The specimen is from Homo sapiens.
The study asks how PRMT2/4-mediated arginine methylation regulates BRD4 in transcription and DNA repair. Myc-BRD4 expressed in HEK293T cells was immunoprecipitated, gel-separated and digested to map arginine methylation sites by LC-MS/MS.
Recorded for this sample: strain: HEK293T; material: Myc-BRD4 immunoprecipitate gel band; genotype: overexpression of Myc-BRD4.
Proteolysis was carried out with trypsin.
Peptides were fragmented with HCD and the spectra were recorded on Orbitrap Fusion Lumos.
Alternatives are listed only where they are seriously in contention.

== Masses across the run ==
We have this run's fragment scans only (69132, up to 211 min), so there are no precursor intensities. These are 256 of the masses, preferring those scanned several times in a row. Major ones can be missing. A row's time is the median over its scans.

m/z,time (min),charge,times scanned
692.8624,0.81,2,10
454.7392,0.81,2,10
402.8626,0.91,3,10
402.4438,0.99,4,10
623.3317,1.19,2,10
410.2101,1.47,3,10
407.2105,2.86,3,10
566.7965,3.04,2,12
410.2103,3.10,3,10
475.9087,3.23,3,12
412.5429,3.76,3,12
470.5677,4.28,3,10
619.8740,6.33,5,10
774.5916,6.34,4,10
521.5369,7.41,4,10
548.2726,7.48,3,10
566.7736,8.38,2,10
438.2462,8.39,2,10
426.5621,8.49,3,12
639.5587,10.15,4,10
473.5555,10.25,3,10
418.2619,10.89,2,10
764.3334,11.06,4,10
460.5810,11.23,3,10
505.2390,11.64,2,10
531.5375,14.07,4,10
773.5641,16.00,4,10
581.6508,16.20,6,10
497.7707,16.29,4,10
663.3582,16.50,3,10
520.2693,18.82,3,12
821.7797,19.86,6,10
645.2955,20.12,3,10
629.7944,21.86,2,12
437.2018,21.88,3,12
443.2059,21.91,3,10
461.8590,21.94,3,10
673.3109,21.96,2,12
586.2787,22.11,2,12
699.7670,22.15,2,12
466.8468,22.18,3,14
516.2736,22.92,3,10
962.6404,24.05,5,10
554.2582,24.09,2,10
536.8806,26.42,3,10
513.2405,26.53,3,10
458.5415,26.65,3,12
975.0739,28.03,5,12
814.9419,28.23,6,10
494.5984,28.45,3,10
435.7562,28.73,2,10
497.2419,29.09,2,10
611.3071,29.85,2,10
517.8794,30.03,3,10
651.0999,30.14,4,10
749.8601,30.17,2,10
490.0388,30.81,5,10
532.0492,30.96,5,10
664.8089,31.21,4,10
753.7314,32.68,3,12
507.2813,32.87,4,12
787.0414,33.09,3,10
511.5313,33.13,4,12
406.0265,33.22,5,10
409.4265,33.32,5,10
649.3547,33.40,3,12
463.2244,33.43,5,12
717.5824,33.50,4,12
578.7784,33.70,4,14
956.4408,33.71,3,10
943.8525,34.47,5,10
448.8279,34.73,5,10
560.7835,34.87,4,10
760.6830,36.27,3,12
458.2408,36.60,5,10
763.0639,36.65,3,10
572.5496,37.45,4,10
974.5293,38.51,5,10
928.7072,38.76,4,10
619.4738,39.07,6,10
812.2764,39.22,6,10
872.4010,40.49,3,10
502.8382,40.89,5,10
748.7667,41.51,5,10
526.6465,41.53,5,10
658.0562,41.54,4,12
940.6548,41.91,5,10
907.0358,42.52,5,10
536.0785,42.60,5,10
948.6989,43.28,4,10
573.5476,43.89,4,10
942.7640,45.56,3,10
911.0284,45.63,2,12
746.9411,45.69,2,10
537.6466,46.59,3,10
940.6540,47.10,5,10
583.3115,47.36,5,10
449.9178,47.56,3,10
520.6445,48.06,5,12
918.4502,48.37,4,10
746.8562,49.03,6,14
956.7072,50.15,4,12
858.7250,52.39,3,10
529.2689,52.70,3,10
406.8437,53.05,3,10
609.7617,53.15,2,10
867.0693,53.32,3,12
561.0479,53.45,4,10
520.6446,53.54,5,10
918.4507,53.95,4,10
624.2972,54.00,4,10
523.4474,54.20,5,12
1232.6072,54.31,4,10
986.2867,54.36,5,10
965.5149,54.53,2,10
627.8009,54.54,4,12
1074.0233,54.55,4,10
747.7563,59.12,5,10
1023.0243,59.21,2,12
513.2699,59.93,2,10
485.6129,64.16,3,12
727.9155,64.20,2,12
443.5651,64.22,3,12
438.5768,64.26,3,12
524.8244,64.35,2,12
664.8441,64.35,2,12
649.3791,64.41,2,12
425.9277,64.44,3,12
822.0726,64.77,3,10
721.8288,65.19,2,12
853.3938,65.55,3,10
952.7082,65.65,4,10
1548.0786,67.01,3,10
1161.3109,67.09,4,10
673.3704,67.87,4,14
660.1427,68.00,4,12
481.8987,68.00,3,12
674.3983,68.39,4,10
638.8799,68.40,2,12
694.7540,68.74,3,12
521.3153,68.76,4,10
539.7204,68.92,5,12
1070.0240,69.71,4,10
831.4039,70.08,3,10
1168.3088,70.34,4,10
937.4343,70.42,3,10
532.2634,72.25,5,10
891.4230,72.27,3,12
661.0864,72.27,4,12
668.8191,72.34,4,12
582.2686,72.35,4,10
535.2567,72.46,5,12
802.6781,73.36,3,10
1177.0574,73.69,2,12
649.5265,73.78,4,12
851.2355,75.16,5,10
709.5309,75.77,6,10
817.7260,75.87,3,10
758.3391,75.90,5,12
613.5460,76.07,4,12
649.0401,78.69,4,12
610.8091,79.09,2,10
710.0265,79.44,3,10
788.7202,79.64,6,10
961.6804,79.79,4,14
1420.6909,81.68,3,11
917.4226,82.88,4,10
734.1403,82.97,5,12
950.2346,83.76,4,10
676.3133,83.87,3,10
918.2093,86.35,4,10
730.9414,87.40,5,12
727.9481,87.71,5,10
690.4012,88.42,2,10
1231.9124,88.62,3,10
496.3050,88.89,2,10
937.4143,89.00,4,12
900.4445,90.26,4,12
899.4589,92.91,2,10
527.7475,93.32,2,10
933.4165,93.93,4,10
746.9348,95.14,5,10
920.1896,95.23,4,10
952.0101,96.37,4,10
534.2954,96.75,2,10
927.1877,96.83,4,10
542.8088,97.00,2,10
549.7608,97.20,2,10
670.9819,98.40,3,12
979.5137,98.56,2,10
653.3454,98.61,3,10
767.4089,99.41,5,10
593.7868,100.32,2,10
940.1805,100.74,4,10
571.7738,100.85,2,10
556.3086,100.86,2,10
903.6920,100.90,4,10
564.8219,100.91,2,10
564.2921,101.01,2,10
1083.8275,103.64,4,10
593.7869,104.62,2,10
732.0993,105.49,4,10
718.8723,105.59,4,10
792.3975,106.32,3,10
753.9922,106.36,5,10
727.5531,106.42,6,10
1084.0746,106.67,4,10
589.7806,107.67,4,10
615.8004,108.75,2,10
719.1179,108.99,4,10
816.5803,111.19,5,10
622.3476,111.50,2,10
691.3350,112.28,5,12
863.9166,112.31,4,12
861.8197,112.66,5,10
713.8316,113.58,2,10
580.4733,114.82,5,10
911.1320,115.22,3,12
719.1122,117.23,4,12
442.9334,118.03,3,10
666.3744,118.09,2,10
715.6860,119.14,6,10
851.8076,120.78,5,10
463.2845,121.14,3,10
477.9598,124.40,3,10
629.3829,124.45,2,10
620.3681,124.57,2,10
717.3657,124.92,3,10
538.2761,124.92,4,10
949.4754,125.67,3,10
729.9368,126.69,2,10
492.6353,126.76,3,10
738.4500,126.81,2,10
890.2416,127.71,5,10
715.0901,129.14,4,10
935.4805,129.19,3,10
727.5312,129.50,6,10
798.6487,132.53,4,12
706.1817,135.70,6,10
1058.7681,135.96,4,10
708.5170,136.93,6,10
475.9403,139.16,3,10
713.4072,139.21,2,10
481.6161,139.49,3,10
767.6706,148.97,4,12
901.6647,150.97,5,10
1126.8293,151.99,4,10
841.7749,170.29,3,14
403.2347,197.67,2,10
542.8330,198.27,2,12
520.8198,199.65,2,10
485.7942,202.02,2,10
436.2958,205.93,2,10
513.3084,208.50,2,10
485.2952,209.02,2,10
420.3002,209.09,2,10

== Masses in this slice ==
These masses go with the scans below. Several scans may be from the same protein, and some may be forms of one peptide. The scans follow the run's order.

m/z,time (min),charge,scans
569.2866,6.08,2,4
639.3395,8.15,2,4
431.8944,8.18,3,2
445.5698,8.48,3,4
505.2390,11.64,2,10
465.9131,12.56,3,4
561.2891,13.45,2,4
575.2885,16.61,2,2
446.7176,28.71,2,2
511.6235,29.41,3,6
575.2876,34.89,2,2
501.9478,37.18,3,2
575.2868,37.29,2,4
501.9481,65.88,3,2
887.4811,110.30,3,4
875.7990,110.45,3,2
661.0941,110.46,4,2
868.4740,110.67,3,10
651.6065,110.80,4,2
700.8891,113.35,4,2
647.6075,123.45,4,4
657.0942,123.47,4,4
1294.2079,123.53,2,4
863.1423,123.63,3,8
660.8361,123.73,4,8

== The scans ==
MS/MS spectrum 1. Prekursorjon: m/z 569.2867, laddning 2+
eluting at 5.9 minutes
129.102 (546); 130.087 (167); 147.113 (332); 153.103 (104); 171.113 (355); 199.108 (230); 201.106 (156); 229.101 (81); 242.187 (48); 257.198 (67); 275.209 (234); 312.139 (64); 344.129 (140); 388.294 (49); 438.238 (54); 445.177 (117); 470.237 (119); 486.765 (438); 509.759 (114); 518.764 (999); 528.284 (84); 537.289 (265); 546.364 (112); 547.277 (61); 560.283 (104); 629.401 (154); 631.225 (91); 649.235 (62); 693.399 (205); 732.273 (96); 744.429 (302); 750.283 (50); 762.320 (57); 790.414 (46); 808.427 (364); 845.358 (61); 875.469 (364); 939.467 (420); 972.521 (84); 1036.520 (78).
Fragment ions: {"y1": 147.113, "y2": 275.209, "y3": 388.294, "y5": 546.364, "y6": 693.399, "y7": 808.427, "y8": 939.467, "y8 2+": 470.237, "y9": 1036.520, "y9 2+": 518.764, "b2": 199.108, "b4": 445.177, "b6": 649.235, "b7": 750.283, "y1-H2O": 129.102, "y1-NH3": 130.087, "y2-H2O": 257.198, "y6-CH4SO": 629.401, "y7-CH4SO": 744.429, "y7-H2O": 790.414, "y8-CH4SO": 875.469, "y8-CH4SO 2+": 438.238, "y9-CH4SO": 972.521, "y9-CH4SO 2+": 486.765, "y9-H2O 2+": 509.759, "b3-H2O": 312.139, "b6-H2O": 631.225, "b7-H2O": 732.273, "b8-H2O": 845.358, "a2": 171.113, "p-CH4SO 2+": 537.289, "p-H2O 2+": 560.283, "int(PM-CO)": 201.106, "int(PM)": 229.101, "int(IK)": 242.187, "int(PMD)": 344.129}
Likeliest peptide: TPMDM(+15.99)GTIKK
Estimated confidence: secure

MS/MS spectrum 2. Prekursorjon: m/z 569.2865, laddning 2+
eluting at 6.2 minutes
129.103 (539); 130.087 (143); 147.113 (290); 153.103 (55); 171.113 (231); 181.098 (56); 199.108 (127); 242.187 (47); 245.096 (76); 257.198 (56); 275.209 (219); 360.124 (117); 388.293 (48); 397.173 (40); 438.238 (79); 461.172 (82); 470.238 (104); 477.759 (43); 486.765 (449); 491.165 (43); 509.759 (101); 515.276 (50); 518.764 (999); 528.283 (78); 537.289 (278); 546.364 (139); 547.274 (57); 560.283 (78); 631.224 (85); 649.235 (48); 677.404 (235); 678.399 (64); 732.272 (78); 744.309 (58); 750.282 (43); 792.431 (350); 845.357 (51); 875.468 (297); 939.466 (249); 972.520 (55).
Same precursor as scan 1 and at about the same time. A modification may sit on another residue here, which would move the fragments between the two sites. Recurring here: that scan's b7, y1, y2, y3, y5, y8, y8 2+ and y9 2+.
Fragment ions: {"y1": 147.113, "y2": 275.209, "y3": 388.293, "y5": 546.364, "y6": 677.404, "y7": 792.431, "y8": 939.466, "y8 2+": 470.238, "y9 2+": 518.764, "b2": 199.108, "b4": 461.172, "b6": 649.235, "b7": 750.282, "y1-H2O": 129.103, "y1-NH3": 130.087, "y2-H2O": 257.198, "y8-CH4SO": 875.468, "y8-CH4SO 2+": 438.238, "y9-CH4SO": 972.520, "y9-CH4SO 2+": 486.765, "y9-H2O 2+": 509.759, "b2-H2O": 181.098, "b4-CH4SO": 397.173, "b6-H2O": 631.224, "b7-H2O": 732.272, "b8-H2O": 845.357, "a2": 171.113, "p-CH4SO 2+": 537.289, "p-H2O 2+": 560.283, "int(IK)": 242.187, "int(PM(+15.99))": 245.096, "int(PM(+15.99)D)": 360.124, "int(PM(+15.99)DM)": 491.165}
Likeliest peptide: TPM(+15.99)DMGTIKK
Estimated confidence: secure

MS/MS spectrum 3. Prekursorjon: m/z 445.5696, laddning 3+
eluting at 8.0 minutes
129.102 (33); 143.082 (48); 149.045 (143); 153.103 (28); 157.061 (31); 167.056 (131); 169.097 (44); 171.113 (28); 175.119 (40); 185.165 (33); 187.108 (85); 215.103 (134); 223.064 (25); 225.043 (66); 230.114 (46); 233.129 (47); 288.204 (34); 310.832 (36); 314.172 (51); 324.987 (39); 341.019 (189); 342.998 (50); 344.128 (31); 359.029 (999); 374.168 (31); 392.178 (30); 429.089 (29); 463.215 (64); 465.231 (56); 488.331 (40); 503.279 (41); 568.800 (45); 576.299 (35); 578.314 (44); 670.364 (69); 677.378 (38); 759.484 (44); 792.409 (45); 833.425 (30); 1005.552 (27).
Fragment ions: {"y1": 175.119, "y3": 488.331, "y6": 759.484, "y8": 1005.552, "y8 2+": 503.279, "y9 2+": 568.800, "a2": 171.113}
Likeliest peptide: TPMDMGTIK(+57.02)KR
Estimated confidence: outside chance
Alternatives: TPMDMGTIKK(+57.02)R, outside chance
Same sequence; the site is what is uncertain.

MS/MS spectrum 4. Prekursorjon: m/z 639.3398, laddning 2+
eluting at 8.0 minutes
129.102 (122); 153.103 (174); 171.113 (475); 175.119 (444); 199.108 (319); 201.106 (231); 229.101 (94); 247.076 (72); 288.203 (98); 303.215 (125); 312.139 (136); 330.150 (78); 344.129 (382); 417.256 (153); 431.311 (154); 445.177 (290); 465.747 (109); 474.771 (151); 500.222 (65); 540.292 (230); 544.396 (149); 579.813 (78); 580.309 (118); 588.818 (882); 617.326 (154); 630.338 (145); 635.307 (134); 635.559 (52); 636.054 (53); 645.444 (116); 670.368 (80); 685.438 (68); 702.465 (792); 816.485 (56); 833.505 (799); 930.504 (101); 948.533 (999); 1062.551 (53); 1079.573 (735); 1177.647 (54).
Compared with scan 1, the neutral mass is about 140.11 Da heavier. Recurring here: that scan's b2 and b4. Shifted by that mass, divided by the ion's charge: scan 1's y6 to 833.505 (y7 here), y7 to 948.533 (y8 here), y8 to 1079.573 (y9 here), y8 2+ to 540.292 (y9 2+ here), y9 2+ to 588.818 (y10 2+ here).
Fragment ions: {"y1": 175.119, "y2": 303.215, "y3": 431.311, "y4": 544.396, "y5": 645.444, "y6": 702.465, "y7": 833.505, "y7 2+": 417.256, "y8": 948.533, "y8 2+": 474.771, "y9": 1079.573, "y9 2+": 540.292, "y10 2+": 588.818, "b2": 199.108, "b3": 330.150, "b4": 445.177, "y6-NH3": 685.438, "y7-NH3": 816.485, "y9-NH3": 1062.551, "y10-H2O 2+": 579.813, "y10-NH3 2+": 580.309, "b3-H2O": 312.139, "a2": 171.113, "p-H2O 2+": 630.338, "int(PM-CO)": 201.106, "int(PM)": 229.101, "int(MD)": 247.076, "int(PMD)": 344.129}
Likeliest peptide: TPMDMGTIKKR
Estimated confidence: secure

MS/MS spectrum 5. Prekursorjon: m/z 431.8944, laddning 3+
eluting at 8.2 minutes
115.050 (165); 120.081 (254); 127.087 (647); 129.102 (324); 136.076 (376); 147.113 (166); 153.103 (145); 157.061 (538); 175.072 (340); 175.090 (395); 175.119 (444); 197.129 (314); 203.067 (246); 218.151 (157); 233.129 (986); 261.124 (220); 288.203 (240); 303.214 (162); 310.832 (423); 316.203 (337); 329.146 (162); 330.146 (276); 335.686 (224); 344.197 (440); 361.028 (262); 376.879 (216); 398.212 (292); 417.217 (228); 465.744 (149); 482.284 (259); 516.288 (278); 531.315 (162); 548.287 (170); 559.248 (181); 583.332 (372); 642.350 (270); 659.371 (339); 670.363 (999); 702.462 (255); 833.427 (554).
Fragment ions: {"y1": 175.119, "y2": 303.214, "y6": 702.462, "y9 2+": 548.287, "y10 3+": 398.212, "b3": 330.146, "y9-CH4SO 2+": 516.288}
Likeliest peptide: TPMDM(+15.99)GTIKKR
Estimated confidence: uncertain
Alternatives: TPM(+15.99)DMGTIKKR, uncertain
Same sequence; the site is what is uncertain.

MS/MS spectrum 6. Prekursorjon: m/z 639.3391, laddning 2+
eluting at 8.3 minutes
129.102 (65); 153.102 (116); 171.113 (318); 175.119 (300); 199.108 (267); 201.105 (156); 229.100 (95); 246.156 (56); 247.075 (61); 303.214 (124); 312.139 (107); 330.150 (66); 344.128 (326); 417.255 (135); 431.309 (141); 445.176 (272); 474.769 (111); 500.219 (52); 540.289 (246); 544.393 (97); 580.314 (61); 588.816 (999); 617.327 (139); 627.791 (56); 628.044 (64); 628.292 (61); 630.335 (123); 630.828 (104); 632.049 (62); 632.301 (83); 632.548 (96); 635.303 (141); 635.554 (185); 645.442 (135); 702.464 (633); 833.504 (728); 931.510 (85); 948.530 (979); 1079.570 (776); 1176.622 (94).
Same precursor as scan 4 and at about the same time. Shared peaks include that scan's y6, y7, y7 2+, y8, y8 2+, y9, y9 2+ and y10 2+.
Fragment ions: {"y1": 175.119, "y2": 303.214, "y3": 431.309, "y4": 544.393, "y5": 645.442, "y6": 702.464, "y7": 833.504, "y7 2+": 417.255, "y8": 948.530, "y8 2+": 474.769, "y9": 1079.570, "y9 2+": 540.289, "y10": 1176.622, "y10 2+": 588.816, "b2": 199.108, "b3": 330.150, "b4": 445.176, "y8-NH3": 931.510, "b3-H2O": 312.139, "a2": 171.113, "p-H2O 2+": 630.335, "p-NH3 2+": 630.828, "int(PM-CO)": 201.105, "int(PM)": 229.100, "int(MD)": 247.075, "int(PMD)": 344.128}
Likeliest peptide: TPMDMGTIKKR
Estimated confidence: secure

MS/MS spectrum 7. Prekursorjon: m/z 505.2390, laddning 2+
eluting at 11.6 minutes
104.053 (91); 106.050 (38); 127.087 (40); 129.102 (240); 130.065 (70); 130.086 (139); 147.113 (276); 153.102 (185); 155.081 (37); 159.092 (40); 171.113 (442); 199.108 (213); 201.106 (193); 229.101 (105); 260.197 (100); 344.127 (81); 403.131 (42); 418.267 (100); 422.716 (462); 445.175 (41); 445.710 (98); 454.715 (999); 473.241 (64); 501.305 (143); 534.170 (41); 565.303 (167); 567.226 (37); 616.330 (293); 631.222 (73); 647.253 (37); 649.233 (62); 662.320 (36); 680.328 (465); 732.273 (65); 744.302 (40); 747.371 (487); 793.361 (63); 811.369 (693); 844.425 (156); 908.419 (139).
Relative to scan 2, the neutral mass is about 128.10 Da lighter. The peaks in common include scan 2's b2, b6 and y1. Shifted by that mass, divided by the ion's charge: scan 2's y3 to 260.197 (y2 here), y5 to 418.267 (y4 here), y8 to 811.369 (y7 here), y9 2+ to 454.715 (y8 2+ here).
Fragment ions: {"y1": 147.113, "y2": 260.197, "y4": 418.267, "y5": 565.303, "y6": 680.328, "y7": 811.369, "y8": 908.419, "y8 2+": 454.715, "b2": 199.108, "b4": 445.175, "b6": 649.233, "y1-H2O": 129.102, "y1-NH3": 130.086, "y5-CH4SO": 501.305, "y6-CH4SO": 616.330, "y6-H2O": 662.320, "y7-CH4SO": 747.371, "y7-H2O": 793.361, "y8-CH4SO": 844.425, "y8-CH4SO 2+": 422.716, "y8-H2O 2+": 445.710, "b6-H2O": 631.222, "b7-H2O": 732.273, "a2": 171.113, "p-CH4SO 2+": 473.241, "int(PM-CO)": 201.106, "int(PM)": 229.101, "int(PMD)": 344.127, "Imm-M": 104.053}
Likeliest peptide: TPMDM(+15.99)GTIK
Estimated confidence: secure

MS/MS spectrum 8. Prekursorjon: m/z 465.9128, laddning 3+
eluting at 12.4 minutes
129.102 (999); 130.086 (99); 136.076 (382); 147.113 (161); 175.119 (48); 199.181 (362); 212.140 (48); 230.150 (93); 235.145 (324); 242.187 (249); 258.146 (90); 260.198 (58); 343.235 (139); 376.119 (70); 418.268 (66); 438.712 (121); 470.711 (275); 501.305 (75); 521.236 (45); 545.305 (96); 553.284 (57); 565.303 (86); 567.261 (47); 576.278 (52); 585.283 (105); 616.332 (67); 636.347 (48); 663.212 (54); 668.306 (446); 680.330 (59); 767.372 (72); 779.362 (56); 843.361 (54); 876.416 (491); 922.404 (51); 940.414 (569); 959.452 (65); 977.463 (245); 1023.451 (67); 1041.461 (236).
Relative to scan 7, the neutral mass is about 386.25 Da heavier. Recurring here: scan 7's y1, y2, y4, y5 and y6.
Fragment ions: {"y1": 147.113, "y2": 260.198, "y4": 418.268, "y5": 565.303, "y6": 680.330, "y7": 843.361, "y8": 940.414, "y8 2+": 470.711, "y9": 1041.461, "y9 2+": 521.236, "y10 2+": 585.283, "y1-H2O": 129.102, "y1-NH3": 130.086, "y2-H2O": 242.187, "y3-H2O": 343.235, "y5-CH4SO": 501.305, "y6-CH4SO": 616.332, "y7-CH4SO": 779.362, "y8-CH4SO": 876.416, "y8-H2O": 922.404, "y8-CH4SO 2+": 438.712, "y9-CH4SO": 977.463, "y9-H2O": 1023.451, "y10-CH4SO 2+": 553.284, "y10-H2O 2+": 576.278, "a2": 199.181, "int(PM(+31.99)D)": 376.119}
Likeliest peptide: IIKTPM(+31.99)DM(+15.99)GTIK
Estimated confidence: probable

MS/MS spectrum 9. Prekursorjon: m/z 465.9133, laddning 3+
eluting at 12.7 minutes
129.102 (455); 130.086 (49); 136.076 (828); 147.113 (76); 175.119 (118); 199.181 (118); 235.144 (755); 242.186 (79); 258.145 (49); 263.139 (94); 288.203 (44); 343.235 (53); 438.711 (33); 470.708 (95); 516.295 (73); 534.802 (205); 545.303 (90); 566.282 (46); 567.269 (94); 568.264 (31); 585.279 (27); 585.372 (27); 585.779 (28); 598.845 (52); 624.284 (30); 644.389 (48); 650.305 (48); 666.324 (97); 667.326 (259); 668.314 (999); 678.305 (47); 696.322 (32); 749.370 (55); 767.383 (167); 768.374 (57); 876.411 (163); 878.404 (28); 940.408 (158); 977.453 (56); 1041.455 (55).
Fragment ions: {"y1": 147.113, "y6": 696.322, "y8": 940.408, "y8 2+": 470.708, "y9": 1041.455, "y10 2+": 585.279, "y1-H2O": 129.102, "y1-NH3": 130.086, "y2-H2O": 242.186, "y3-H2O": 343.235, "y6-H2O": 678.305, "y8-CH4SO": 876.411, "y8-CH4SO 2+": 438.711, "y9-CH4SO": 977.453, "a2": 199.181, "y10 2+ isotope": 585.779}
Likeliest peptide: IIKTPM(+15.99)DM(+31.99)GTIK
Estimated confidence: uncertain

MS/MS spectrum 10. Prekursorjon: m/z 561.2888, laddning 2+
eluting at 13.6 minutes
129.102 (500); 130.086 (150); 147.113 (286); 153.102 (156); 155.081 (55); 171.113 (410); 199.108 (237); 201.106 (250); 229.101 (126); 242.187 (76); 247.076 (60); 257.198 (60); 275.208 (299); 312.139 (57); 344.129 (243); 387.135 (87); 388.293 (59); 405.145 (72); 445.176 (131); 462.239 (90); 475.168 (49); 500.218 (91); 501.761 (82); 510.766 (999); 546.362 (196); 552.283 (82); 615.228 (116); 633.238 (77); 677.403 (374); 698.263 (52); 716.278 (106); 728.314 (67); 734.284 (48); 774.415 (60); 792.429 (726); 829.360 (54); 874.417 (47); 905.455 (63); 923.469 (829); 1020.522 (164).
Compared with scan 2, this peptide measures about 16.00 Da lighter. Recurring here: scan 2's b2, y1, y2, y3, y5, y6 and y7. Shifted by that mass, divided by the ion's charge: scan 2's b4 to 445.176, b6 to 633.238, b7 to 734.284, y8 to 923.469, y8 2+ to 462.239.
Fragment ions: {"y1": 147.113, "y2": 275.208, "y3": 388.293, "y5": 546.362, "y6": 677.403, "y7": 792.429, "y8": 923.469, "y8 2+": 462.239, "y9": 1020.522, "y9 2+": 510.766, "b2": 199.108, "b4": 445.176, "b6": 633.238, "b7": 734.284, "y1-H2O": 129.102, "y1-NH3": 130.086, "y2-H2O": 257.198, "y7-H2O": 774.415, "y8-H2O": 905.455, "y9-H2O 2+": 501.761, "b3-H2O": 312.139, "b6-H2O": 615.228, "b7-H2O": 716.278, "b8-H2O": 829.360, "a2": 171.113, "p-H2O 2+": 552.283, "int(PM-CO)": 201.106, "int(PM)": 229.101, "int(IK)": 242.187, "int(MD)": 247.076, "int(PMD)": 344.129, "int(DMGT)": 405.145, "int(PMDM)": 475.168}
Likeliest peptide: TPMDMGTIKK
Estimated confidence: secure

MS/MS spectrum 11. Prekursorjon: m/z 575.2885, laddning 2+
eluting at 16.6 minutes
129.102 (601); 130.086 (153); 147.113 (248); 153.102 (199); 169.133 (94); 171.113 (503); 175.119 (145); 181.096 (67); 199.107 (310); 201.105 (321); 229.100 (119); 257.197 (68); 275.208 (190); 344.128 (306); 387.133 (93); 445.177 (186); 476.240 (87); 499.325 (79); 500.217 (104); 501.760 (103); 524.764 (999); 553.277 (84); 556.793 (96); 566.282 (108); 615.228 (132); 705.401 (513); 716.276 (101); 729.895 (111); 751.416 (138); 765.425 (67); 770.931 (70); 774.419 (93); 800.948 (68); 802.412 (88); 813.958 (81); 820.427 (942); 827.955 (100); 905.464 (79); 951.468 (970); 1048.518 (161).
Against scan 10, this peptide measures about 28.00 Da heavier. The peaks in common include scan 10's b2, b4, y1 and y2. Shifted by that mass, divided by the ion's charge: that scan's y6 to 705.401, y7 to 820.427, y8 to 951.468, y8 2+ to 476.240, y9 to 1048.518.
Fragment ions: {"y1": 147.113, "y2": 275.208, "y6": 705.401, "y7": 820.427, "y8": 951.468, "y8 2+": 476.240, "y9": 1048.518, "y9 2+": 524.764, "b2": 199.107, "b4": 445.177, "y1-H2O": 129.102, "y1-NH3": 130.086, "y2-H2O": 257.197, "y4-H2O": 499.325, "y7-H2O": 802.412, "b2-H2O": 181.096, "b6-H2O": 615.228, "a2": 171.113, "p-H2O 2+": 566.282, "int(PM-CO)": 201.105, "int(PM)": 229.100, "int(PMD)": 344.128}
Likeliest peptide: TPMDMGT(+27.99)IKK
Estimated confidence: favoured

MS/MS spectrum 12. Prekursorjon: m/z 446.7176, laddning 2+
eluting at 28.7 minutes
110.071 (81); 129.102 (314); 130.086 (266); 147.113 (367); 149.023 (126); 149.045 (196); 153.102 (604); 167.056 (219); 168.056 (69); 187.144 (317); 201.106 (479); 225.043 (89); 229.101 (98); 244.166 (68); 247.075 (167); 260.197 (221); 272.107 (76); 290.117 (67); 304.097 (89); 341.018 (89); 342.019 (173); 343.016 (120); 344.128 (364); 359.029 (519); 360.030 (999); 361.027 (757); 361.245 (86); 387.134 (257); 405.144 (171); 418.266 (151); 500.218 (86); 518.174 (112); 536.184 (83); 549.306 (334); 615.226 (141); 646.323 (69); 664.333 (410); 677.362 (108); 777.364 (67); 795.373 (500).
Relative to scan 7, the neutral mass is about 117.04 Da lighter. The peaks in common include scan 7's y1, y2 and y4.
Fragment ions: {"y1": 147.113, "y2": 260.197, "y3": 361.245, "y4": 418.266, "y5": 549.306, "y6": 664.333, "y7": 795.373, "b2": 229.101, "b3": 344.128, "y1-H2O": 129.102, "y1-NH3": 130.086, "y6-H2O": 646.323, "y7-H2O": 777.364, "b6-H2O": 615.226, "a2": 201.106, "int(MGT-H2O)": 272.107, "int(MGT)": 290.117, "int(DMG)": 304.097, "int(DMGT)": 405.144}
Likeliest peptide: PMDMGTIK
Estimated confidence: secure

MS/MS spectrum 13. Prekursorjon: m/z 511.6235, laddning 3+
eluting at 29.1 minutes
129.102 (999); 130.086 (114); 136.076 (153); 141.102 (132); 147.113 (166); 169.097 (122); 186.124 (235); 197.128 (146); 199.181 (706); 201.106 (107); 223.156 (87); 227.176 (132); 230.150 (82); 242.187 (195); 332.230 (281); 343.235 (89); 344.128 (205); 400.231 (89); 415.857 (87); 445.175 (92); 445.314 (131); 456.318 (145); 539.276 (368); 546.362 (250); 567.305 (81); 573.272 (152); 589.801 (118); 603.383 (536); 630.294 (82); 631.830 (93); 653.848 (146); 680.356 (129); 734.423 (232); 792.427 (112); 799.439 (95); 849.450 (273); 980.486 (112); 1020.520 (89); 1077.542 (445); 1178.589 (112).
Against scan 8, this peptide measures about 137.13 Da heavier. The peaks in common include that scan's y1. Shifted by that mass, divided by the ion's charge: scan 8's y7 to 980.486 (y8 here), y8 to 1077.542 (y9 here), y8 2+ to 539.276 (y9 2+ here), y9 to 1178.589 (y10 here), y9 2+ to 589.801 (y10 2+ here).
Fragment ions: {"y1": 147.113, "y2": 332.230, "y3": 445.314, "y4": 546.362, "y5": 603.383, "y6": 734.423, "y7": 849.450, "y8": 980.486, "y9": 1077.542, "y9 2+": 539.276, "y10": 1178.589, "y10 2+": 589.801, "y11 2+": 653.848, "b2": 227.176, "b4": 456.318, "b7": 799.439, "y1-H2O": 129.102, "y1-NH3": 130.086, "a2": 199.181, "int(KT)": 230.150, "int(IK)": 242.187, "int(IKT)": 343.235, "int(PMD)": 344.128, "int(TPMD)": 445.175}
Likeliest peptide: IIKTPMDMGTIK(+57.02)K
Estimated confidence: probable

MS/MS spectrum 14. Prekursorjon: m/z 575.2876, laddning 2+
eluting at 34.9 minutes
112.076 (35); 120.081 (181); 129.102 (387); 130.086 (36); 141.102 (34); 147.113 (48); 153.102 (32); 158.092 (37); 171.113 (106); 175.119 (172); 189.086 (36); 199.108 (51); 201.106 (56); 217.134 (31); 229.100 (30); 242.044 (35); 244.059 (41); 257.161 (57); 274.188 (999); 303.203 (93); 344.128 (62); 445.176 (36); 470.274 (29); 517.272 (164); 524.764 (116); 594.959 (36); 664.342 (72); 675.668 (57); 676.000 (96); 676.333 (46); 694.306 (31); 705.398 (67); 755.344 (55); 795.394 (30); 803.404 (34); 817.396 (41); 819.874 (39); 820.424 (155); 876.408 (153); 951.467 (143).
Relative to scan 10, this peptide measures about 28.00 Da heavier. Shared peaks include that scan's b2, b4 and y1. Shifted by that mass, divided by the ion's charge: scan 10's y2 to 303.203, y6 to 705.398, y7 to 820.424, y8 to 951.467, y9 2+ to 524.764.
Fragment ions: {"y1": 147.113, "y2": 303.203, "y6": 705.398, "y7": 820.424, "y8": 951.467, "y9 2+": 524.764, "b2": 199.108, "b4": 445.176, "y1-H2O": 129.102, "y1-NH3": 130.086, "y7-NH3": 803.404, "a2": 171.113, "int(PMD)": 344.128}
Likeliest peptide: TPMDMGTIK(+27.99)K
Estimated confidence: probable
Alternatives: TPMDMGT(+27.99)IKK, outside chance
Same sequence; the site is what is uncertain.

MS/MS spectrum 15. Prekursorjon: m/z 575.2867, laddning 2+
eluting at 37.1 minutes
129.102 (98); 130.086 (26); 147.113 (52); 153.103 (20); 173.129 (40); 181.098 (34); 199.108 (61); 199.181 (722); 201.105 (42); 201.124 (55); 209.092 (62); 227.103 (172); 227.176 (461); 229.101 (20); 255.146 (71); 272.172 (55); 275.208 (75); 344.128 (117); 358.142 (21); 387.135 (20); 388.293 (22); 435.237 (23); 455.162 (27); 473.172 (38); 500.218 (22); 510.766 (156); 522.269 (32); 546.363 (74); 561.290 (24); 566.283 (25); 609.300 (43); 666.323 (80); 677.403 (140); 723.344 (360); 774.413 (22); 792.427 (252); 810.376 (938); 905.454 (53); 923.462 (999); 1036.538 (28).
Relative to scan 10, the neutral mass is about 28.00 Da heavier. Recurring here: that scan's y1, y2, y3, y5, y6, y7, y8 and y9 2+. Shifted by that mass: scan 10's b2 to 227.103, b4 to 473.172.
Fragment ions: {"y1": 147.113, "y2": 275.208, "y3": 388.293, "y5": 546.363, "y6": 677.403, "y7": 792.427, "y8": 923.462, "y9 2+": 510.766, "b2": 227.103, "b3": 358.142, "b4": 473.172, "y1-H2O": 129.102, "y1-NH3": 130.086, "y7-H2O": 774.413, "y8-H2O": 905.454, "b2-H2O": 209.092, "b4-H2O": 455.162, "a2": 199.108, "p-H2O 2+": 566.283, "int(PM-CO)": 201.105, "int(PM)": 229.101, "int(PMD)": 344.128}
Likeliest peptide: T(+27.99)PMDMGTIKK
Estimated confidence: uncertain
Alternatives: (+27.99)-TPMDMGTIKK, outside chance
Same sequence; the site is what is uncertain.

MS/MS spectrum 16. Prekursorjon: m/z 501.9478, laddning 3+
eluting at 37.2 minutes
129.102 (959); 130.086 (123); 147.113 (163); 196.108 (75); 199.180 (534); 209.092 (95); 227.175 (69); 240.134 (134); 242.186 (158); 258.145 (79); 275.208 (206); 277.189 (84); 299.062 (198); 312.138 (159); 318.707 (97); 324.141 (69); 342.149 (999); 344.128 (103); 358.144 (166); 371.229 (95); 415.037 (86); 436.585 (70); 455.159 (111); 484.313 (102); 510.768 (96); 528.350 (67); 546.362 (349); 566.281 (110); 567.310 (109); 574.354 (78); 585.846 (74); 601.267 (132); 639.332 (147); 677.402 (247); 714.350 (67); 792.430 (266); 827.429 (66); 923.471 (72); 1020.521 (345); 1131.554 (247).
Relative to scan 13, this peptide measures about 29.03 Da lighter. Shared peaks include that scan's b2 and y1. Moved by the same mass, divided by the ion's charge: scan 13's y11 2+ to 639.332.
Fragment ions: {"y1": 147.113, "y2": 275.208, "y5": 546.362, "y6": 677.402, "y7": 792.430, "y8": 923.471, "y9": 1020.521, "y9 2+": 510.768, "y11 2+": 639.332, "b2": 227.175, "b4": 484.313, "b7": 827.429, "y1-H2O": 129.102, "y1-NH3": 130.086, "y5-H2O": 528.350, "y10-H2O": 1131.554, "y10-H2O 2+": 566.281, "a2": 199.180, "int(KT(+27.99)-H2O)": 240.134, "int(IK)": 242.186, "int(KT(+27.99))": 258.145, "int(PMD)": 344.128, "int(T(+27.99)PM)": 358.144, "int(IKT(+27.99))": 371.229}
Likeliest peptide: IIKT(+27.99)PMDMGTIKK
Estimated confidence: favoured
Alternatives: IIK(+27.99)TPMDMGTIKK, outside chance
Same sequence; the site is what is uncertain.

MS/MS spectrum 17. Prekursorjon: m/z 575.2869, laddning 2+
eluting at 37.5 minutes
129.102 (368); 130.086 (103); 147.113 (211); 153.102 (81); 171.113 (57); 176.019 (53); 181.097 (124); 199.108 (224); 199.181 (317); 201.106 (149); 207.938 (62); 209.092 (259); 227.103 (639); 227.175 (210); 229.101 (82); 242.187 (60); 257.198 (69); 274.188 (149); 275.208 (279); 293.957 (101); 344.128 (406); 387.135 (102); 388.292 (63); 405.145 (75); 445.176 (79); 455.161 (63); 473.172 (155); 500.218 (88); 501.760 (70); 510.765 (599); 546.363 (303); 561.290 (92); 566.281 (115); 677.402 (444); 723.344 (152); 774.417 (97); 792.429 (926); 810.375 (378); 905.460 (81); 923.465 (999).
Compared with scan 10, this peptide measures about 28.00 Da heavier. Shared peaks include that scan's y1, y2, y3, y5, y6, y7, y8 and y9 2+. Moved by the same mass: that scan's b2 to 227.103, b4 to 473.172.
Fragment ions: {"y1": 147.113, "y2": 275.208, "y3": 388.292, "y5": 546.363, "y6": 677.402, "y7": 792.429, "y8": 923.465, "y9 2+": 510.765, "b2": 227.103, "b4": 473.172, "y1-H2O": 129.102, "y1-NH3": 130.086, "y2-H2O": 257.198, "y7-H2O": 774.417, "y8-H2O": 905.460, "y9-H2O 2+": 501.760, "b2-H2O": 209.092, "b4-H2O": 455.161, "a2": 199.108, "a4": 445.176, "p-H2O 2+": 566.281, "int(PM-CO)": 201.106, "int(PM)": 229.101, "int(IK)": 242.187, "int(PMD)": 344.128, "int(DMGT)": 405.145}
Likeliest peptide: (+27.99)-TPMDMGTIKK
Estimated confidence: uncertain
Alternatives: T(+27.99)PMDMGTIKK, outside chance
Same sequence; the site is what is uncertain.

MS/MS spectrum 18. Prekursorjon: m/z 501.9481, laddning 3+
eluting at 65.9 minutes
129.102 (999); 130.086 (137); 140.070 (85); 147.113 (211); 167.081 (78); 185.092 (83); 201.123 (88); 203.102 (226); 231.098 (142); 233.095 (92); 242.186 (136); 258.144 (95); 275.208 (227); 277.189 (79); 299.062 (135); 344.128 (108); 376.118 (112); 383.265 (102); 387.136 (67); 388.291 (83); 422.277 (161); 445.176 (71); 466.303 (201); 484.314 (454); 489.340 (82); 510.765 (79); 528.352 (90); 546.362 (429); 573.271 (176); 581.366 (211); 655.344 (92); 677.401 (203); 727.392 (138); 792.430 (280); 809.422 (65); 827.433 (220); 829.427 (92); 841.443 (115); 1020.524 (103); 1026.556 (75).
Relative to scan 10, this peptide measures about 382.26 Da heavier. The peaks in common include scan 10's y1, y2, y3, y5, y6, y7, y9 and y9 2+. Moved by the same mass: that scan's b2 to 581.366 (b5 here), b4 to 827.433 (b7 here).
Fragment ions: {"y1": 147.113, "y2": 275.208, "y3": 388.291, "y4": 489.340, "y5": 546.362, "y6": 677.401, "y7": 792.430, "y9": 1020.524, "y9 2+": 510.765, "b3": 383.265, "b4": 484.314, "b5": 581.366, "b7": 827.433, "y1-H2O": 129.102, "y1-NH3": 130.086, "y5-H2O": 528.352, "b4-H2O": 466.303, "b7-H2O": 809.422, "int(IK)": 242.186, "int(PMD)": 344.128, "int(TPMD)": 445.176}
Likeliest peptide: (+27.99)-IIKTPMDMGTIKK
Estimated confidence: probable

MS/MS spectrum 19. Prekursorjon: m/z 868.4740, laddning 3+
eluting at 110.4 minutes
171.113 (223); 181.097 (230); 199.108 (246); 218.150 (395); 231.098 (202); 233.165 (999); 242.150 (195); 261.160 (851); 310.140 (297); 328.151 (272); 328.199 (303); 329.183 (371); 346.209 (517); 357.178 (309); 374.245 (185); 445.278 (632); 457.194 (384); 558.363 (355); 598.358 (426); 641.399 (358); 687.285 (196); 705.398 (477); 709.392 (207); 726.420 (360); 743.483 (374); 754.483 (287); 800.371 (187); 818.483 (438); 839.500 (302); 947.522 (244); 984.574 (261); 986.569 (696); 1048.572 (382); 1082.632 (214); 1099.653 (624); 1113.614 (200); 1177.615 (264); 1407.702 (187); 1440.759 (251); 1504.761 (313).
Fragment ions: {"y2": 218.150, "y3": 346.209, "y4": 445.278, "y5": 558.363, "y6": 705.398, "y7": 818.483, "y8": 947.522, "y9": 1048.572, "y10": 1177.615, "y12": 1407.702, "y13": 1504.761, "b2": 261.160, "b3": 374.245, "b6": 743.483, "b8": 986.569, "b9": 1099.653, "y3-H2O": 328.199, "y3-NH3": 329.183, "y6-CH4SO": 641.399, "y7-CH4SO": 754.483, "y9-CH4SO": 984.574, "y10-CH4SO": 1113.614, "y13-CH4SO": 1440.759, "b9-NH3": 1082.632, "a2": 233.165, "int(PT-CO)": 171.113, "int(PT-H2O)": 181.097, "int(PT)": 199.108, "int(TE)": 231.098, "int(LQ)": 242.150, "int(PTE-H2O)": 310.140, "int(PTE)": 328.151, "int(INE)": 357.178, "int(PTEE)": 457.194, "int(PTEETE)": 687.285}
Likeliest peptide: LFLQKINELPTEETEIM(+15.99)IVQAK
Estimated confidence: secure

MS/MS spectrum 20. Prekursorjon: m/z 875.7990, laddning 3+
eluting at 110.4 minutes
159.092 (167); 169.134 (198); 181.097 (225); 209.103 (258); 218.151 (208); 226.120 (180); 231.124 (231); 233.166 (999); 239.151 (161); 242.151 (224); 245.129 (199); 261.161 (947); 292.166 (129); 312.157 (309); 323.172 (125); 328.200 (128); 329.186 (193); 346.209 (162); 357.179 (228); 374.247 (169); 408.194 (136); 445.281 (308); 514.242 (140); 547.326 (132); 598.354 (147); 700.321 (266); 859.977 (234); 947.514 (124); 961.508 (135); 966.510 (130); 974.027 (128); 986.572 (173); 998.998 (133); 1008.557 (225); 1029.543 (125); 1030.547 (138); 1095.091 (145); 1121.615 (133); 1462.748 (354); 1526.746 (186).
Fragment ions: {"y2": 218.151, "y3": 346.209, "y4": 445.281, "y8": 947.514, "y13": 1526.746, "b2": 261.161, "b3": 374.247, "b8": 986.572, "y3-H2O": 328.200, "y3-NH3": 329.186, "y13-CH4SO": 1462.748, "a2": 233.166, "int(LQ)": 242.151, "int(INE)": 357.179}
Likeliest peptide: LFLQKINELPTEETEIM(+15.99)IVQAK with a sodium ion in place of a proton (+21.982 Da); the site is not settled
Estimated confidence: uncertain

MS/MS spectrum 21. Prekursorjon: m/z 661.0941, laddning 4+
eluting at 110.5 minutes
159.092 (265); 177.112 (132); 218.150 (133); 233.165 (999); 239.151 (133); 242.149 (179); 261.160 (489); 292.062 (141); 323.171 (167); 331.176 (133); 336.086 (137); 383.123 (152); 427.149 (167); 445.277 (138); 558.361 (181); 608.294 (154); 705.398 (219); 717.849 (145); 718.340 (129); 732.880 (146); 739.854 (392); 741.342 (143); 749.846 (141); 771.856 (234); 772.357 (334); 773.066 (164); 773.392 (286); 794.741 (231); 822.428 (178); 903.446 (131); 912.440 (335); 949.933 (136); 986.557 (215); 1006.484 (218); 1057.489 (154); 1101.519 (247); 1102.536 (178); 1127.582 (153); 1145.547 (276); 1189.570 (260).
Relative to scan 19, the neutral mass is about 37.95 Da heavier. Shared peaks include scan 19's b2, y2, y4, y5 and y6.
Fragment ions: {"y2": 218.150, "y4": 445.277, "y5": 558.361, "y6": 705.398, "y13 2+": 771.856, "y16 2+": 949.933, "y17 2+": 1006.484, "b2": 261.160, "b15 2+": 912.440, "y13-CH4SO 2+": 739.854, "a2": 233.165, "int(LQ)": 242.149, "y13 2+ isotope": 772.357}
Likeliest peptide: LFLQKINELPTEETEIM(+15.99)IVQAK with a calcium ion in place of two protons (+37.947 Da) (unlocalised)
Estimated confidence: probable

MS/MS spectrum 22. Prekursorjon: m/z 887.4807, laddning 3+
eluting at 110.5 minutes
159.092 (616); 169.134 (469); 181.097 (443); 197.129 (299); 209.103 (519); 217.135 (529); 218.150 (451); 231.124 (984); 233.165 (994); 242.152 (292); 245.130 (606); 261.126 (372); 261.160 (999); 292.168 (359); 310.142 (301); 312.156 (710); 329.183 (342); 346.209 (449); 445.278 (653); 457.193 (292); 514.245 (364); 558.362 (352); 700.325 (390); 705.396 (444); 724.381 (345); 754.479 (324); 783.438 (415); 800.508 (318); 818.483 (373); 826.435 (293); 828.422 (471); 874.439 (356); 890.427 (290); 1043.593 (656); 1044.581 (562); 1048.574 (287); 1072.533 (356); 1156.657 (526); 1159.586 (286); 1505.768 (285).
Against scan 19, this peptide measures about 57.02 Da heavier. Shared peaks include that scan's b2, y2, y3, y4, y5, y6, y7 and y9. Shifted by that mass: that scan's b6 to 800.508, b8 to 1043.593.
Fragment ions: {"y2": 218.150, "y3": 346.209, "y4": 445.278, "y5": 558.362, "y6": 705.396, "y7": 818.483, "y9": 1048.574, "b2": 261.160, "b6": 800.508, "b8": 1043.593, "y3-NH3": 329.183, "y7-CH4SO": 754.479, "a2": 233.165, "int(PTEE)": 457.193}
Likeliest peptide: LFLQK(+57.02)INELPTEETEIM(+15.99)IVQAK
Estimated confidence: favoured

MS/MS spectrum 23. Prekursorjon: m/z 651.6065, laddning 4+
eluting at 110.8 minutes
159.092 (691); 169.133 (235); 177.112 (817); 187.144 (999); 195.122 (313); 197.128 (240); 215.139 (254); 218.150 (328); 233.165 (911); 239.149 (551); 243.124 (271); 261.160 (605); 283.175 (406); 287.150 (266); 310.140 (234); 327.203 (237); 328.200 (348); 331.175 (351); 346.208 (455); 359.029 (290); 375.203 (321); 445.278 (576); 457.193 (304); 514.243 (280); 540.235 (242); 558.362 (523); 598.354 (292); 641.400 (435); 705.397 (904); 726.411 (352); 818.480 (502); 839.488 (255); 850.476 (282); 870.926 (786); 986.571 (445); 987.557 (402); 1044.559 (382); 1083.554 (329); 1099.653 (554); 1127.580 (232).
Same neutral mass as scan 19, in a different charge state and at about the same time. Shared peaks include that scan's b8, b9, y2, y3, y4, y5, y6 and y7.
Fragment ions: {"y2": 218.150, "y3": 346.208, "y4": 445.278, "y5": 558.362, "y6": 705.397, "y7": 818.480, "b2": 261.160, "b8": 986.571, "b9": 1099.653, "y3-H2O": 328.200, "y6-CH4SO": 641.400, "a2": 233.165, "int(PTEE)": 457.193}
Likeliest peptide: LFLQKINELPTEETEIM(+15.99)IVQAK
Estimated confidence: probable

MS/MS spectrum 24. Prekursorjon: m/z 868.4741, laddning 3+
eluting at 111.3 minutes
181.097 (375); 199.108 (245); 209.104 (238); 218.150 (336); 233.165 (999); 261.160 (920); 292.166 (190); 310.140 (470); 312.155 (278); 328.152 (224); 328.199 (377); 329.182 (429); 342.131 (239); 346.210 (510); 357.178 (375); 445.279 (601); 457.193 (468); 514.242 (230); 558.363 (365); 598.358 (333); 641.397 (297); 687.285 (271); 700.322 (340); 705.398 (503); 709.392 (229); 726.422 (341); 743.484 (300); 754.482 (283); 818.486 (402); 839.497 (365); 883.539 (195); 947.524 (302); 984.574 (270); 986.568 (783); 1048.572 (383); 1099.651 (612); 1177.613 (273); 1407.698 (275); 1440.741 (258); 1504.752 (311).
Same precursor as scan 19. The peaks in common include that scan's y5, y6, y7, y8, y9, y10, y12 and y13.
Fragment ions: {"y2": 218.150, "y3": 346.210, "y4": 445.279, "y5": 558.363, "y6": 705.398, "y7": 818.486, "y8": 947.524, "y9": 1048.572, "y10": 1177.613, "y12": 1407.698, "y13": 1504.752, "b2": 261.160, "b6": 743.484, "b8": 986.568, "b9": 1099.651, "y3-H2O": 328.199, "y3-NH3": 329.182, "y6-CH4SO": 641.397, "y7-CH4SO": 754.482, "y9-CH4SO": 984.574, "a2": 233.165, "int(PT-H2O)": 181.097, "int(PT)": 199.108, "int(PTE-H2O)": 310.140, "int(PTE)": 328.152, "int(INE)": 357.178, "int(PTEE)": 457.193, "int(PTEETE)": 687.285}
Likeliest peptide: LFLQKINELPTEETEIM(+15.99)IVQAK
Estimated confidence: secure

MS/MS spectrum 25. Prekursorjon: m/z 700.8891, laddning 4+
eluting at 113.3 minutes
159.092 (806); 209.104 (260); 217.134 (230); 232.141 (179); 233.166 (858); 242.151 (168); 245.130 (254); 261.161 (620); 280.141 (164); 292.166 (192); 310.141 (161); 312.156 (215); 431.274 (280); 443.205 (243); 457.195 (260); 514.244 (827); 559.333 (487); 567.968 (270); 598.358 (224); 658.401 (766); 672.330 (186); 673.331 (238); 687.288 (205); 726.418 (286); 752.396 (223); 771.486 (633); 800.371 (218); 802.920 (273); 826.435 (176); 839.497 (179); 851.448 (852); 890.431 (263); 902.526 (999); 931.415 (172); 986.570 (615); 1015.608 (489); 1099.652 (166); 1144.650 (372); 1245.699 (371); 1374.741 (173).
Relative to scan 24, this peptide measures about 197.13 Da heavier. The peaks in common include scan 24's b2, b8 and b9. Moved by the same mass: scan 24's y6 to 902.526 (y8 here), y7 to 1015.608 (y9 here), y8 to 1144.650 (y10 here), y9 to 1245.699 (y11 here), y10 to 1374.741 (y12 here).
Fragment ions: {"y2": 232.141, "y4": 431.274, "y5": 559.333, "y6": 658.401, "y7": 771.486, "y8": 902.526, "y9": 1015.608, "y10": 1144.650, "y11": 1245.699, "y12": 1374.741, "y13 2+": 752.396, "y14 2+": 802.920, "y15 2+": 851.448, "y15 3+": 567.968, "b2": 261.161, "b8": 986.570, "b9": 1099.652, "a2": 233.166, "int(LQ)": 242.151, "int(PTEE)": 457.195, "int(PTEETE)": 687.288}
Likeliest peptide: LFLQKINELPTEETEIMIVQAKGR
Estimated confidence: secure

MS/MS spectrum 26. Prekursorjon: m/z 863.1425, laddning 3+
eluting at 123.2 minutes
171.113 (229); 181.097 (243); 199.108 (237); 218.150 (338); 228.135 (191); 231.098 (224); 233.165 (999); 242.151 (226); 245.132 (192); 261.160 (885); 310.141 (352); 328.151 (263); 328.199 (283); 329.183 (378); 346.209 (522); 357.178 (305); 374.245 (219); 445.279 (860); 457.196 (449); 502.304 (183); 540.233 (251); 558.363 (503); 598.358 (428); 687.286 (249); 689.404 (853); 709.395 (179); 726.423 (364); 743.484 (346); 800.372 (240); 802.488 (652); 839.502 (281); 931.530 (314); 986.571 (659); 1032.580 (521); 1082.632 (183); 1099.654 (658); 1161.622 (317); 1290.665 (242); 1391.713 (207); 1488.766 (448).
Relative to scan 23, the neutral mass is about 15.99 Da lighter. Shared peaks include scan 23's b2, b8, b9, y2, y3, y4 and y5. Shifted by that mass: that scan's y6 to 689.404, y7 to 802.488.
Fragment ions: {"y2": 218.150, "y3": 346.209, "y4": 445.279, "y5": 558.363, "y6": 689.404, "y7": 802.488, "y8": 931.530, "y9": 1032.580, "y10": 1161.622, "y11": 1290.665, "y12": 1391.713, "y13": 1488.766, "b2": 261.160, "b3": 374.245, "b4": 502.304, "b6": 743.484, "b8": 986.571, "b9": 1099.654, "y3-H2O": 328.199, "y3-NH3": 329.183, "b9-NH3": 1082.632, "a2": 233.165, "int(PT-CO)": 171.113, "int(PT-H2O)": 181.097, "int(PT)": 199.108, "int(IN)": 228.135, "int(TE)": 231.098, "int(LQ)": 242.151, "int(IM)": 245.132, "int(PTE-H2O)": 310.141, "int(PTE)": 328.151, "int(INE)": 357.178, "int(PTEE)": 457.196, "int(PTEETE)": 687.286}
Likeliest peptide: LFLQKINELPTEETEIMIVQAK
Estimated confidence: secure

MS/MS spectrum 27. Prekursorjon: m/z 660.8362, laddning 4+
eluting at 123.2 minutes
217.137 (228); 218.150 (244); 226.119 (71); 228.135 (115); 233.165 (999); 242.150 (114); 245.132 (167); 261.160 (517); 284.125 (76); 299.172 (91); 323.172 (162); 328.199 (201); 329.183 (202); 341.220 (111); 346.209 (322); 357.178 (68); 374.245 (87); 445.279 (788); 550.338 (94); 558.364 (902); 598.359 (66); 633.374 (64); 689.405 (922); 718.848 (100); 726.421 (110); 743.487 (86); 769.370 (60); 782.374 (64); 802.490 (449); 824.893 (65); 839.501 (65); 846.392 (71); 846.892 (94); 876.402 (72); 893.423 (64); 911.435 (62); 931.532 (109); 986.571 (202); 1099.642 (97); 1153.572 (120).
Against scan 26, the neutral mass is about 52.91 Da heavier. Recurring here: scan 26's b8, y2, y3, y4, y5, y6, y7 and y8.
Fragment ions: {"y2": 218.150, "y3": 346.209, "y4": 445.279, "y5": 558.364, "y6": 689.405, "y7": 802.490, "y8": 931.532, "b2": 261.160, "b3": 374.245, "b6": 743.487, "b8": 986.571, "b9 2+": 550.338, "y3-H2O": 328.199, "y3-NH3": 329.183, "b14-H2O 2+": 846.392, "b14-NH3 2+": 846.892, "a2": 233.165, "int(IM-CO)": 217.137, "int(IN)": 228.135, "int(LQ)": 242.150, "int(IM)": 245.132, "int(VQA)": 299.172, "int(IVQ)": 341.220, "int(INE)": 357.178}
Likeliest peptide: LFLQKINELPTEETEIMIVQAK plus an iron(III) ion in place of three protons (+52.911 Da), site not determined
Estimated confidence: probable

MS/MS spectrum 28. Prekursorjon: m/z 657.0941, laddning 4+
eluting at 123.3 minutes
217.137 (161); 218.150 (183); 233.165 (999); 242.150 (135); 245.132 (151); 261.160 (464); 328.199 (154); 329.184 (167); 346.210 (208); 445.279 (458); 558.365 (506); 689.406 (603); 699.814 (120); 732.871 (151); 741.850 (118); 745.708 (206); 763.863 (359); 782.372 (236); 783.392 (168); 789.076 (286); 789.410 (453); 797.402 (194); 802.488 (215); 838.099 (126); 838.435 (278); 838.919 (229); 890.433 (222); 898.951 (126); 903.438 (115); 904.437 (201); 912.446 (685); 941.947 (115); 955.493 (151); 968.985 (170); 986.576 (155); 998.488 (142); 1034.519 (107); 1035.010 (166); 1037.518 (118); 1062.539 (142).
Relative to scan 21, the neutral mass is about 16.00 Da lighter. Shared peaks include scan 21's b2, b15 2+, y2, y4 and y5. Moved by the same mass, divided by the ion's charge: that scan's y6 to 689.406, y13 2+ to 763.863, y16 2+ to 941.947, y17 2+ to 998.488.
Fragment ions: {"y2": 218.150, "y3": 346.210, "y4": 445.279, "y5": 558.365, "y6": 689.406, "y7": 802.488, "y13 2+": 763.863, "y16 2+": 941.947, "y17 2+": 998.488, "y18 2+": 1062.539, "y20 3+": 789.076, "y21 3+": 838.099, "b2": 261.160, "b8": 986.576, "b12 2+": 732.871, "b13 2+": 797.402, "b15 2+": 912.446, "b16 2+": 968.985, "b17 2+": 1034.519, "y3-H2O": 328.199, "y3-NH3": 329.184, "b14-H2O 2+": 838.919, "b15-H2O 2+": 903.438, "a2": 233.165, "int(IM-CO)": 217.137, "int(LQ)": 242.150, "int(IM)": 245.132, "y20 3+ isotope": 789.410, "y21 3+ isotope": 838.435}
Likeliest peptide: LFLQKINELPTEETEIMIVQAK with a calcium ion in place of two protons (+37.947 Da); the site is not settled
Estimated confidence: probable

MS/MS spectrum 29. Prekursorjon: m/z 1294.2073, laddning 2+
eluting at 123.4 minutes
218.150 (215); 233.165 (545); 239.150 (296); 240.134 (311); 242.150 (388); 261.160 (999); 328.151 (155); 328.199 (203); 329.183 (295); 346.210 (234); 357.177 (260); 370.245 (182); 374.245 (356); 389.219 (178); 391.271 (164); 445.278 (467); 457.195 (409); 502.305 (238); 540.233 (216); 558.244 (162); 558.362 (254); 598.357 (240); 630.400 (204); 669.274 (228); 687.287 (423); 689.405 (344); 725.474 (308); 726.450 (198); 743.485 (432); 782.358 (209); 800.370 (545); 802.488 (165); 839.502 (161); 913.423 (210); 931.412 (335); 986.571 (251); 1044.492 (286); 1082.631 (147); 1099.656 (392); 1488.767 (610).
Same neutral mass as scan 26, in a different charge state and at about the same time. Recurring here: scan 26's b9, y2, y3, y4, y5, y6, y7 and y13.
Fragment ions: {"y2": 218.150, "y3": 346.210, "y4": 445.278, "y5": 558.362, "y6": 689.405, "y7": 802.488, "y13": 1488.767, "b2": 261.160, "b3": 374.245, "b4": 502.305, "b5": 630.400, "b6": 743.485, "b8": 986.571, "b9": 1099.656, "y3-H2O": 328.199, "y3-NH3": 329.183, "b6-H2O": 725.474, "b6-NH3": 726.450, "b9-NH3": 1082.631, "a2": 233.165, "int(LQ)": 242.150, "int(PTE)": 328.151, "int(INE)": 357.177, "int(LQK)": 370.245, "int(FLQ)": 389.219, "int(PTEE)": 457.195, "int(PTEET)": 558.244, "int(PTEETE)": 687.287}
Likeliest peptide: LFLQKINELPTEETEIMIVQAK
Estimated confidence: secure

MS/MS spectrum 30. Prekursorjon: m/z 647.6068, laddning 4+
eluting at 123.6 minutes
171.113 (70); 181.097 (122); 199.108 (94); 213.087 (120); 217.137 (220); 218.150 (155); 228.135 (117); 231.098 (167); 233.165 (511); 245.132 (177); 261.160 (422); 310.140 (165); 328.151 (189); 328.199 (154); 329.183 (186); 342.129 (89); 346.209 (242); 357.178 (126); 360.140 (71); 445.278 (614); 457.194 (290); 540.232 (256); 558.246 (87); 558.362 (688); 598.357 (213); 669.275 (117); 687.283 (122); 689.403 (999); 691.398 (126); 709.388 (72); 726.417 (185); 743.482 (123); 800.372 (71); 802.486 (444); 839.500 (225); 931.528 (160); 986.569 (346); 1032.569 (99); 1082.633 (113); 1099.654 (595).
Same neutral mass as scan 29, in a different charge state and at about the same time. Shared peaks include scan 29's b8, b9, y2, y3, y4, y5, y6 and y7.
Fragment ions: {"y2": 218.150, "y3": 346.209, "y4": 445.278, "y5": 558.362, "y6": 689.403, "y7": 802.486, "y8": 931.528, "y9": 1032.569, "b2": 261.160, "b6": 743.482, "b8": 986.569, "b9": 1099.654, "y3-H2O": 328.199, "y3-NH3": 329.183, "b9-NH3": 1082.633, "a2": 233.165, "int(PT-CO)": 171.113, "int(PT-H2O)": 181.097, "int(PT)": 199.108, "int(TE-H2O)": 213.087, "int(IM-CO)": 217.137, "int(IN)": 228.135, "int(TE)": 231.098, "int(IM)": 245.132, "int(PTE-H2O)": 310.140, "int(PTE)": 328.151, "int(TEE-H2O)": 342.129, "int(INE)": 357.178, "int(TEE)": 360.140, "int(PTEE)": 457.194, "int(PTEETE)": 687.283}
Likeliest peptide: LFLQKINELPTEETEIMIVQAK
Estimated confidence: secure

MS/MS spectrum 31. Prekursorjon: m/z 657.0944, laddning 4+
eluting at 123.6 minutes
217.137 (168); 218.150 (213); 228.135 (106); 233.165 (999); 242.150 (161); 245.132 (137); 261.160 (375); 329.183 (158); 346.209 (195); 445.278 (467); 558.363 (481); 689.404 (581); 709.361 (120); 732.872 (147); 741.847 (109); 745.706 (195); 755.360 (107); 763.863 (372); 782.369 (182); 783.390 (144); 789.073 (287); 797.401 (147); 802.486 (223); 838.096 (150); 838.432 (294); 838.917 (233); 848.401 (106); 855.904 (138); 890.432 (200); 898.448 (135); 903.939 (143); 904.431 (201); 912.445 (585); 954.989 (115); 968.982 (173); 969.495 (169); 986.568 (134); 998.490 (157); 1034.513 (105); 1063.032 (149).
Same precursor as scan 28 and at about the same time. The peaks in common include scan 28's y4, y5, y6, y7, y13 2+, y17 2+, y20 3+ and y21 3+.
Fragment ions: {"y2": 218.150, "y3": 346.209, "y4": 445.278, "y5": 558.363, "y6": 689.404, "y7": 802.486, "y13 2+": 763.863, "y17 2+": 998.490, "y20 3+": 789.073, "y21 3+": 838.096, "b2": 261.160, "b8": 986.568, "b12 2+": 732.872, "b13 2+": 797.401, "b15 2+": 912.445, "b16 2+": 968.982, "b17 2+": 1034.513, "y3-NH3": 329.183, "b14-H2O 2+": 838.917, "b15-NH3 2+": 903.939, "a2": 233.165, "int(IM-CO)": 217.137, "int(IN)": 228.135, "int(LQ)": 242.150, "int(IM)": 245.132, "y21 3+ isotope": 838.432}
Likeliest peptide: LFLQKINELPTEETEIMIVQAK, carrying a calcium ion in place of two protons (+37.947 Da) at an undetermined site
Estimated confidence: probable

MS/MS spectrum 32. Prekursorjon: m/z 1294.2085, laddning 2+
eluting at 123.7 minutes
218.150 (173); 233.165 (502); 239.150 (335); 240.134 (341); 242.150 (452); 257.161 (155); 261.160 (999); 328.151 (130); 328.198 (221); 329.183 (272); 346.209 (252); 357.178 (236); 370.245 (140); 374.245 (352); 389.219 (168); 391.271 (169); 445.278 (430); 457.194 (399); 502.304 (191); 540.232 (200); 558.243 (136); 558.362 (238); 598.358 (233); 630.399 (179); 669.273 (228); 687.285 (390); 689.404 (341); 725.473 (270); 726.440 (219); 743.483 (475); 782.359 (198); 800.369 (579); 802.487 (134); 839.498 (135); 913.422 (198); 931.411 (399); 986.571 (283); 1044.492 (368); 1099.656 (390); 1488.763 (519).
The same precursor as scan 29 and at about the same time. Recurring here: that scan's b9, y2, y3, y4, y5, y6, y7 and y13.
Fragment ions: {"y2": 218.150, "y3": 346.209, "y4": 445.278, "y5": 558.362, "y6": 689.404, "y7": 802.487, "y13": 1488.763, "b2": 261.160, "b3": 374.245, "b4": 502.304, "b5": 630.399, "b6": 743.483, "b8": 986.571, "b9": 1099.656, "y3-H2O": 328.198, "y3-NH3": 329.183, "b6-H2O": 725.473, "a2": 233.165, "int(LQ)": 242.150, "int(QK)": 257.161, "int(PTE)": 328.151, "int(INE)": 357.178, "int(LQK)": 370.245, "int(FLQ)": 389.219, "int(PTEE)": 457.194, "int(PTEET)": 558.243, "int(PTEETE)": 687.285}
Likeliest peptide: LFLQKINELPTEETEIMIVQAK
Estimated confidence: secure

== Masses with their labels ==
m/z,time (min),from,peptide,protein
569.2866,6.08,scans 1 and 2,TPMDM(+15.99)GTIKK,BRD4
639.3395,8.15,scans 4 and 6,TPMDMGTIKKR,BRD4
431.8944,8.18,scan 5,TPMDM(+15.99)GTIKKR (site uncertain),BRD4
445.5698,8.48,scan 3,TPMDMGTIK(+57.02)KR (only a guess),"BRD4, if the peptide is right"
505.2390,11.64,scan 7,TPMDM(+15.99)GTIK,BRD4
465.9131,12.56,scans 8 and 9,IIKTPM(+31.99)DM(+15.99)GTIK,BRD4
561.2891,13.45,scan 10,TPMDMGTIKK,BRD4
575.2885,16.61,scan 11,TPMDMGT(+27.99)IKK (uncertain),"BRD4, if the peptide is right"
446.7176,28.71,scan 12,PMDMGTIK,BRD4 (or a close relative)
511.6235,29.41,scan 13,IIKTPMDMGTIK(+57.02)K,BRD4
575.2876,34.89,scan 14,TPMDMGTIK(+27.99)K (site uncertain),BRD4
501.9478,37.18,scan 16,IIKT(+27.99)PMDMGTIKK (site uncertain),BRD4
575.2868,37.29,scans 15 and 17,T(+27.99)PMDMGTIKK (site uncertain),BRD4
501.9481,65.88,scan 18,(+27.99)-IIKTPMDMGTIKK,BRD4
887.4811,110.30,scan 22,LFLQK(+57.02)INELPTEETEIM(+15.99)IVQAK (uncertain),"BRD4, if the peptide is right"
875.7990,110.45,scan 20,LFLQKINELPTEETEIM(+15.99)IVQAK with a sodium ion in place of a proton (+21.982 Da); the site is not settled (only a guess),"BRD4, if the peptide is right"
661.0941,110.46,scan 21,"LFLQKINELPTEETEIM(+15.99)IVQAK, carrying a calcium ion in place of two protons (+37.947 Da) at an undetermined site",BRD4
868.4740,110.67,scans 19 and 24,LFLQKINELPTEETEIM(+15.99)IVQAK,BRD4
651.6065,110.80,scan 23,LFLQKINELPTEETEIM(+15.99)IVQAK,BRD4
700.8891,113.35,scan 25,LFLQKINELPTEETEIMIVQAKGR,BRD4
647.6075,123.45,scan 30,LFLQKINELPTEETEIMIVQAK,BRD4
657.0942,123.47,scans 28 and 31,"LFLQKINELPTEETEIMIVQAK plus a calcium ion in place of two protons (+37.947 Da), site not determined",BRD4
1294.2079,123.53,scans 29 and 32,LFLQKINELPTEETEIMIVQAK,BRD4
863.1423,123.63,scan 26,LFLQKINELPTEETEIMIVQAK,BRD4
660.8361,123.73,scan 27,LFLQKINELPTEETEIMIVQAK with an iron(III) ion in place of three protons (+52.911 Da); the site is not settled,BRD4

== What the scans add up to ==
- Scans 1, 2, 4, 5, 6, 7, 8, 10, 12, 13, 14, 15, 16, 17, 18, 19, 21, 23, 24, 25, 26, 27, 28, 29, 30, 31 and 32: 8 peptides of Bromodomain-containing protein 4 (BRD4, O60885). These scans cover residues 100-113 and 156-179 of its 1362 residues. 1 of the peptides could also come from a close relative. Scans 3, 9, 11, 20 and 22 may belong here too.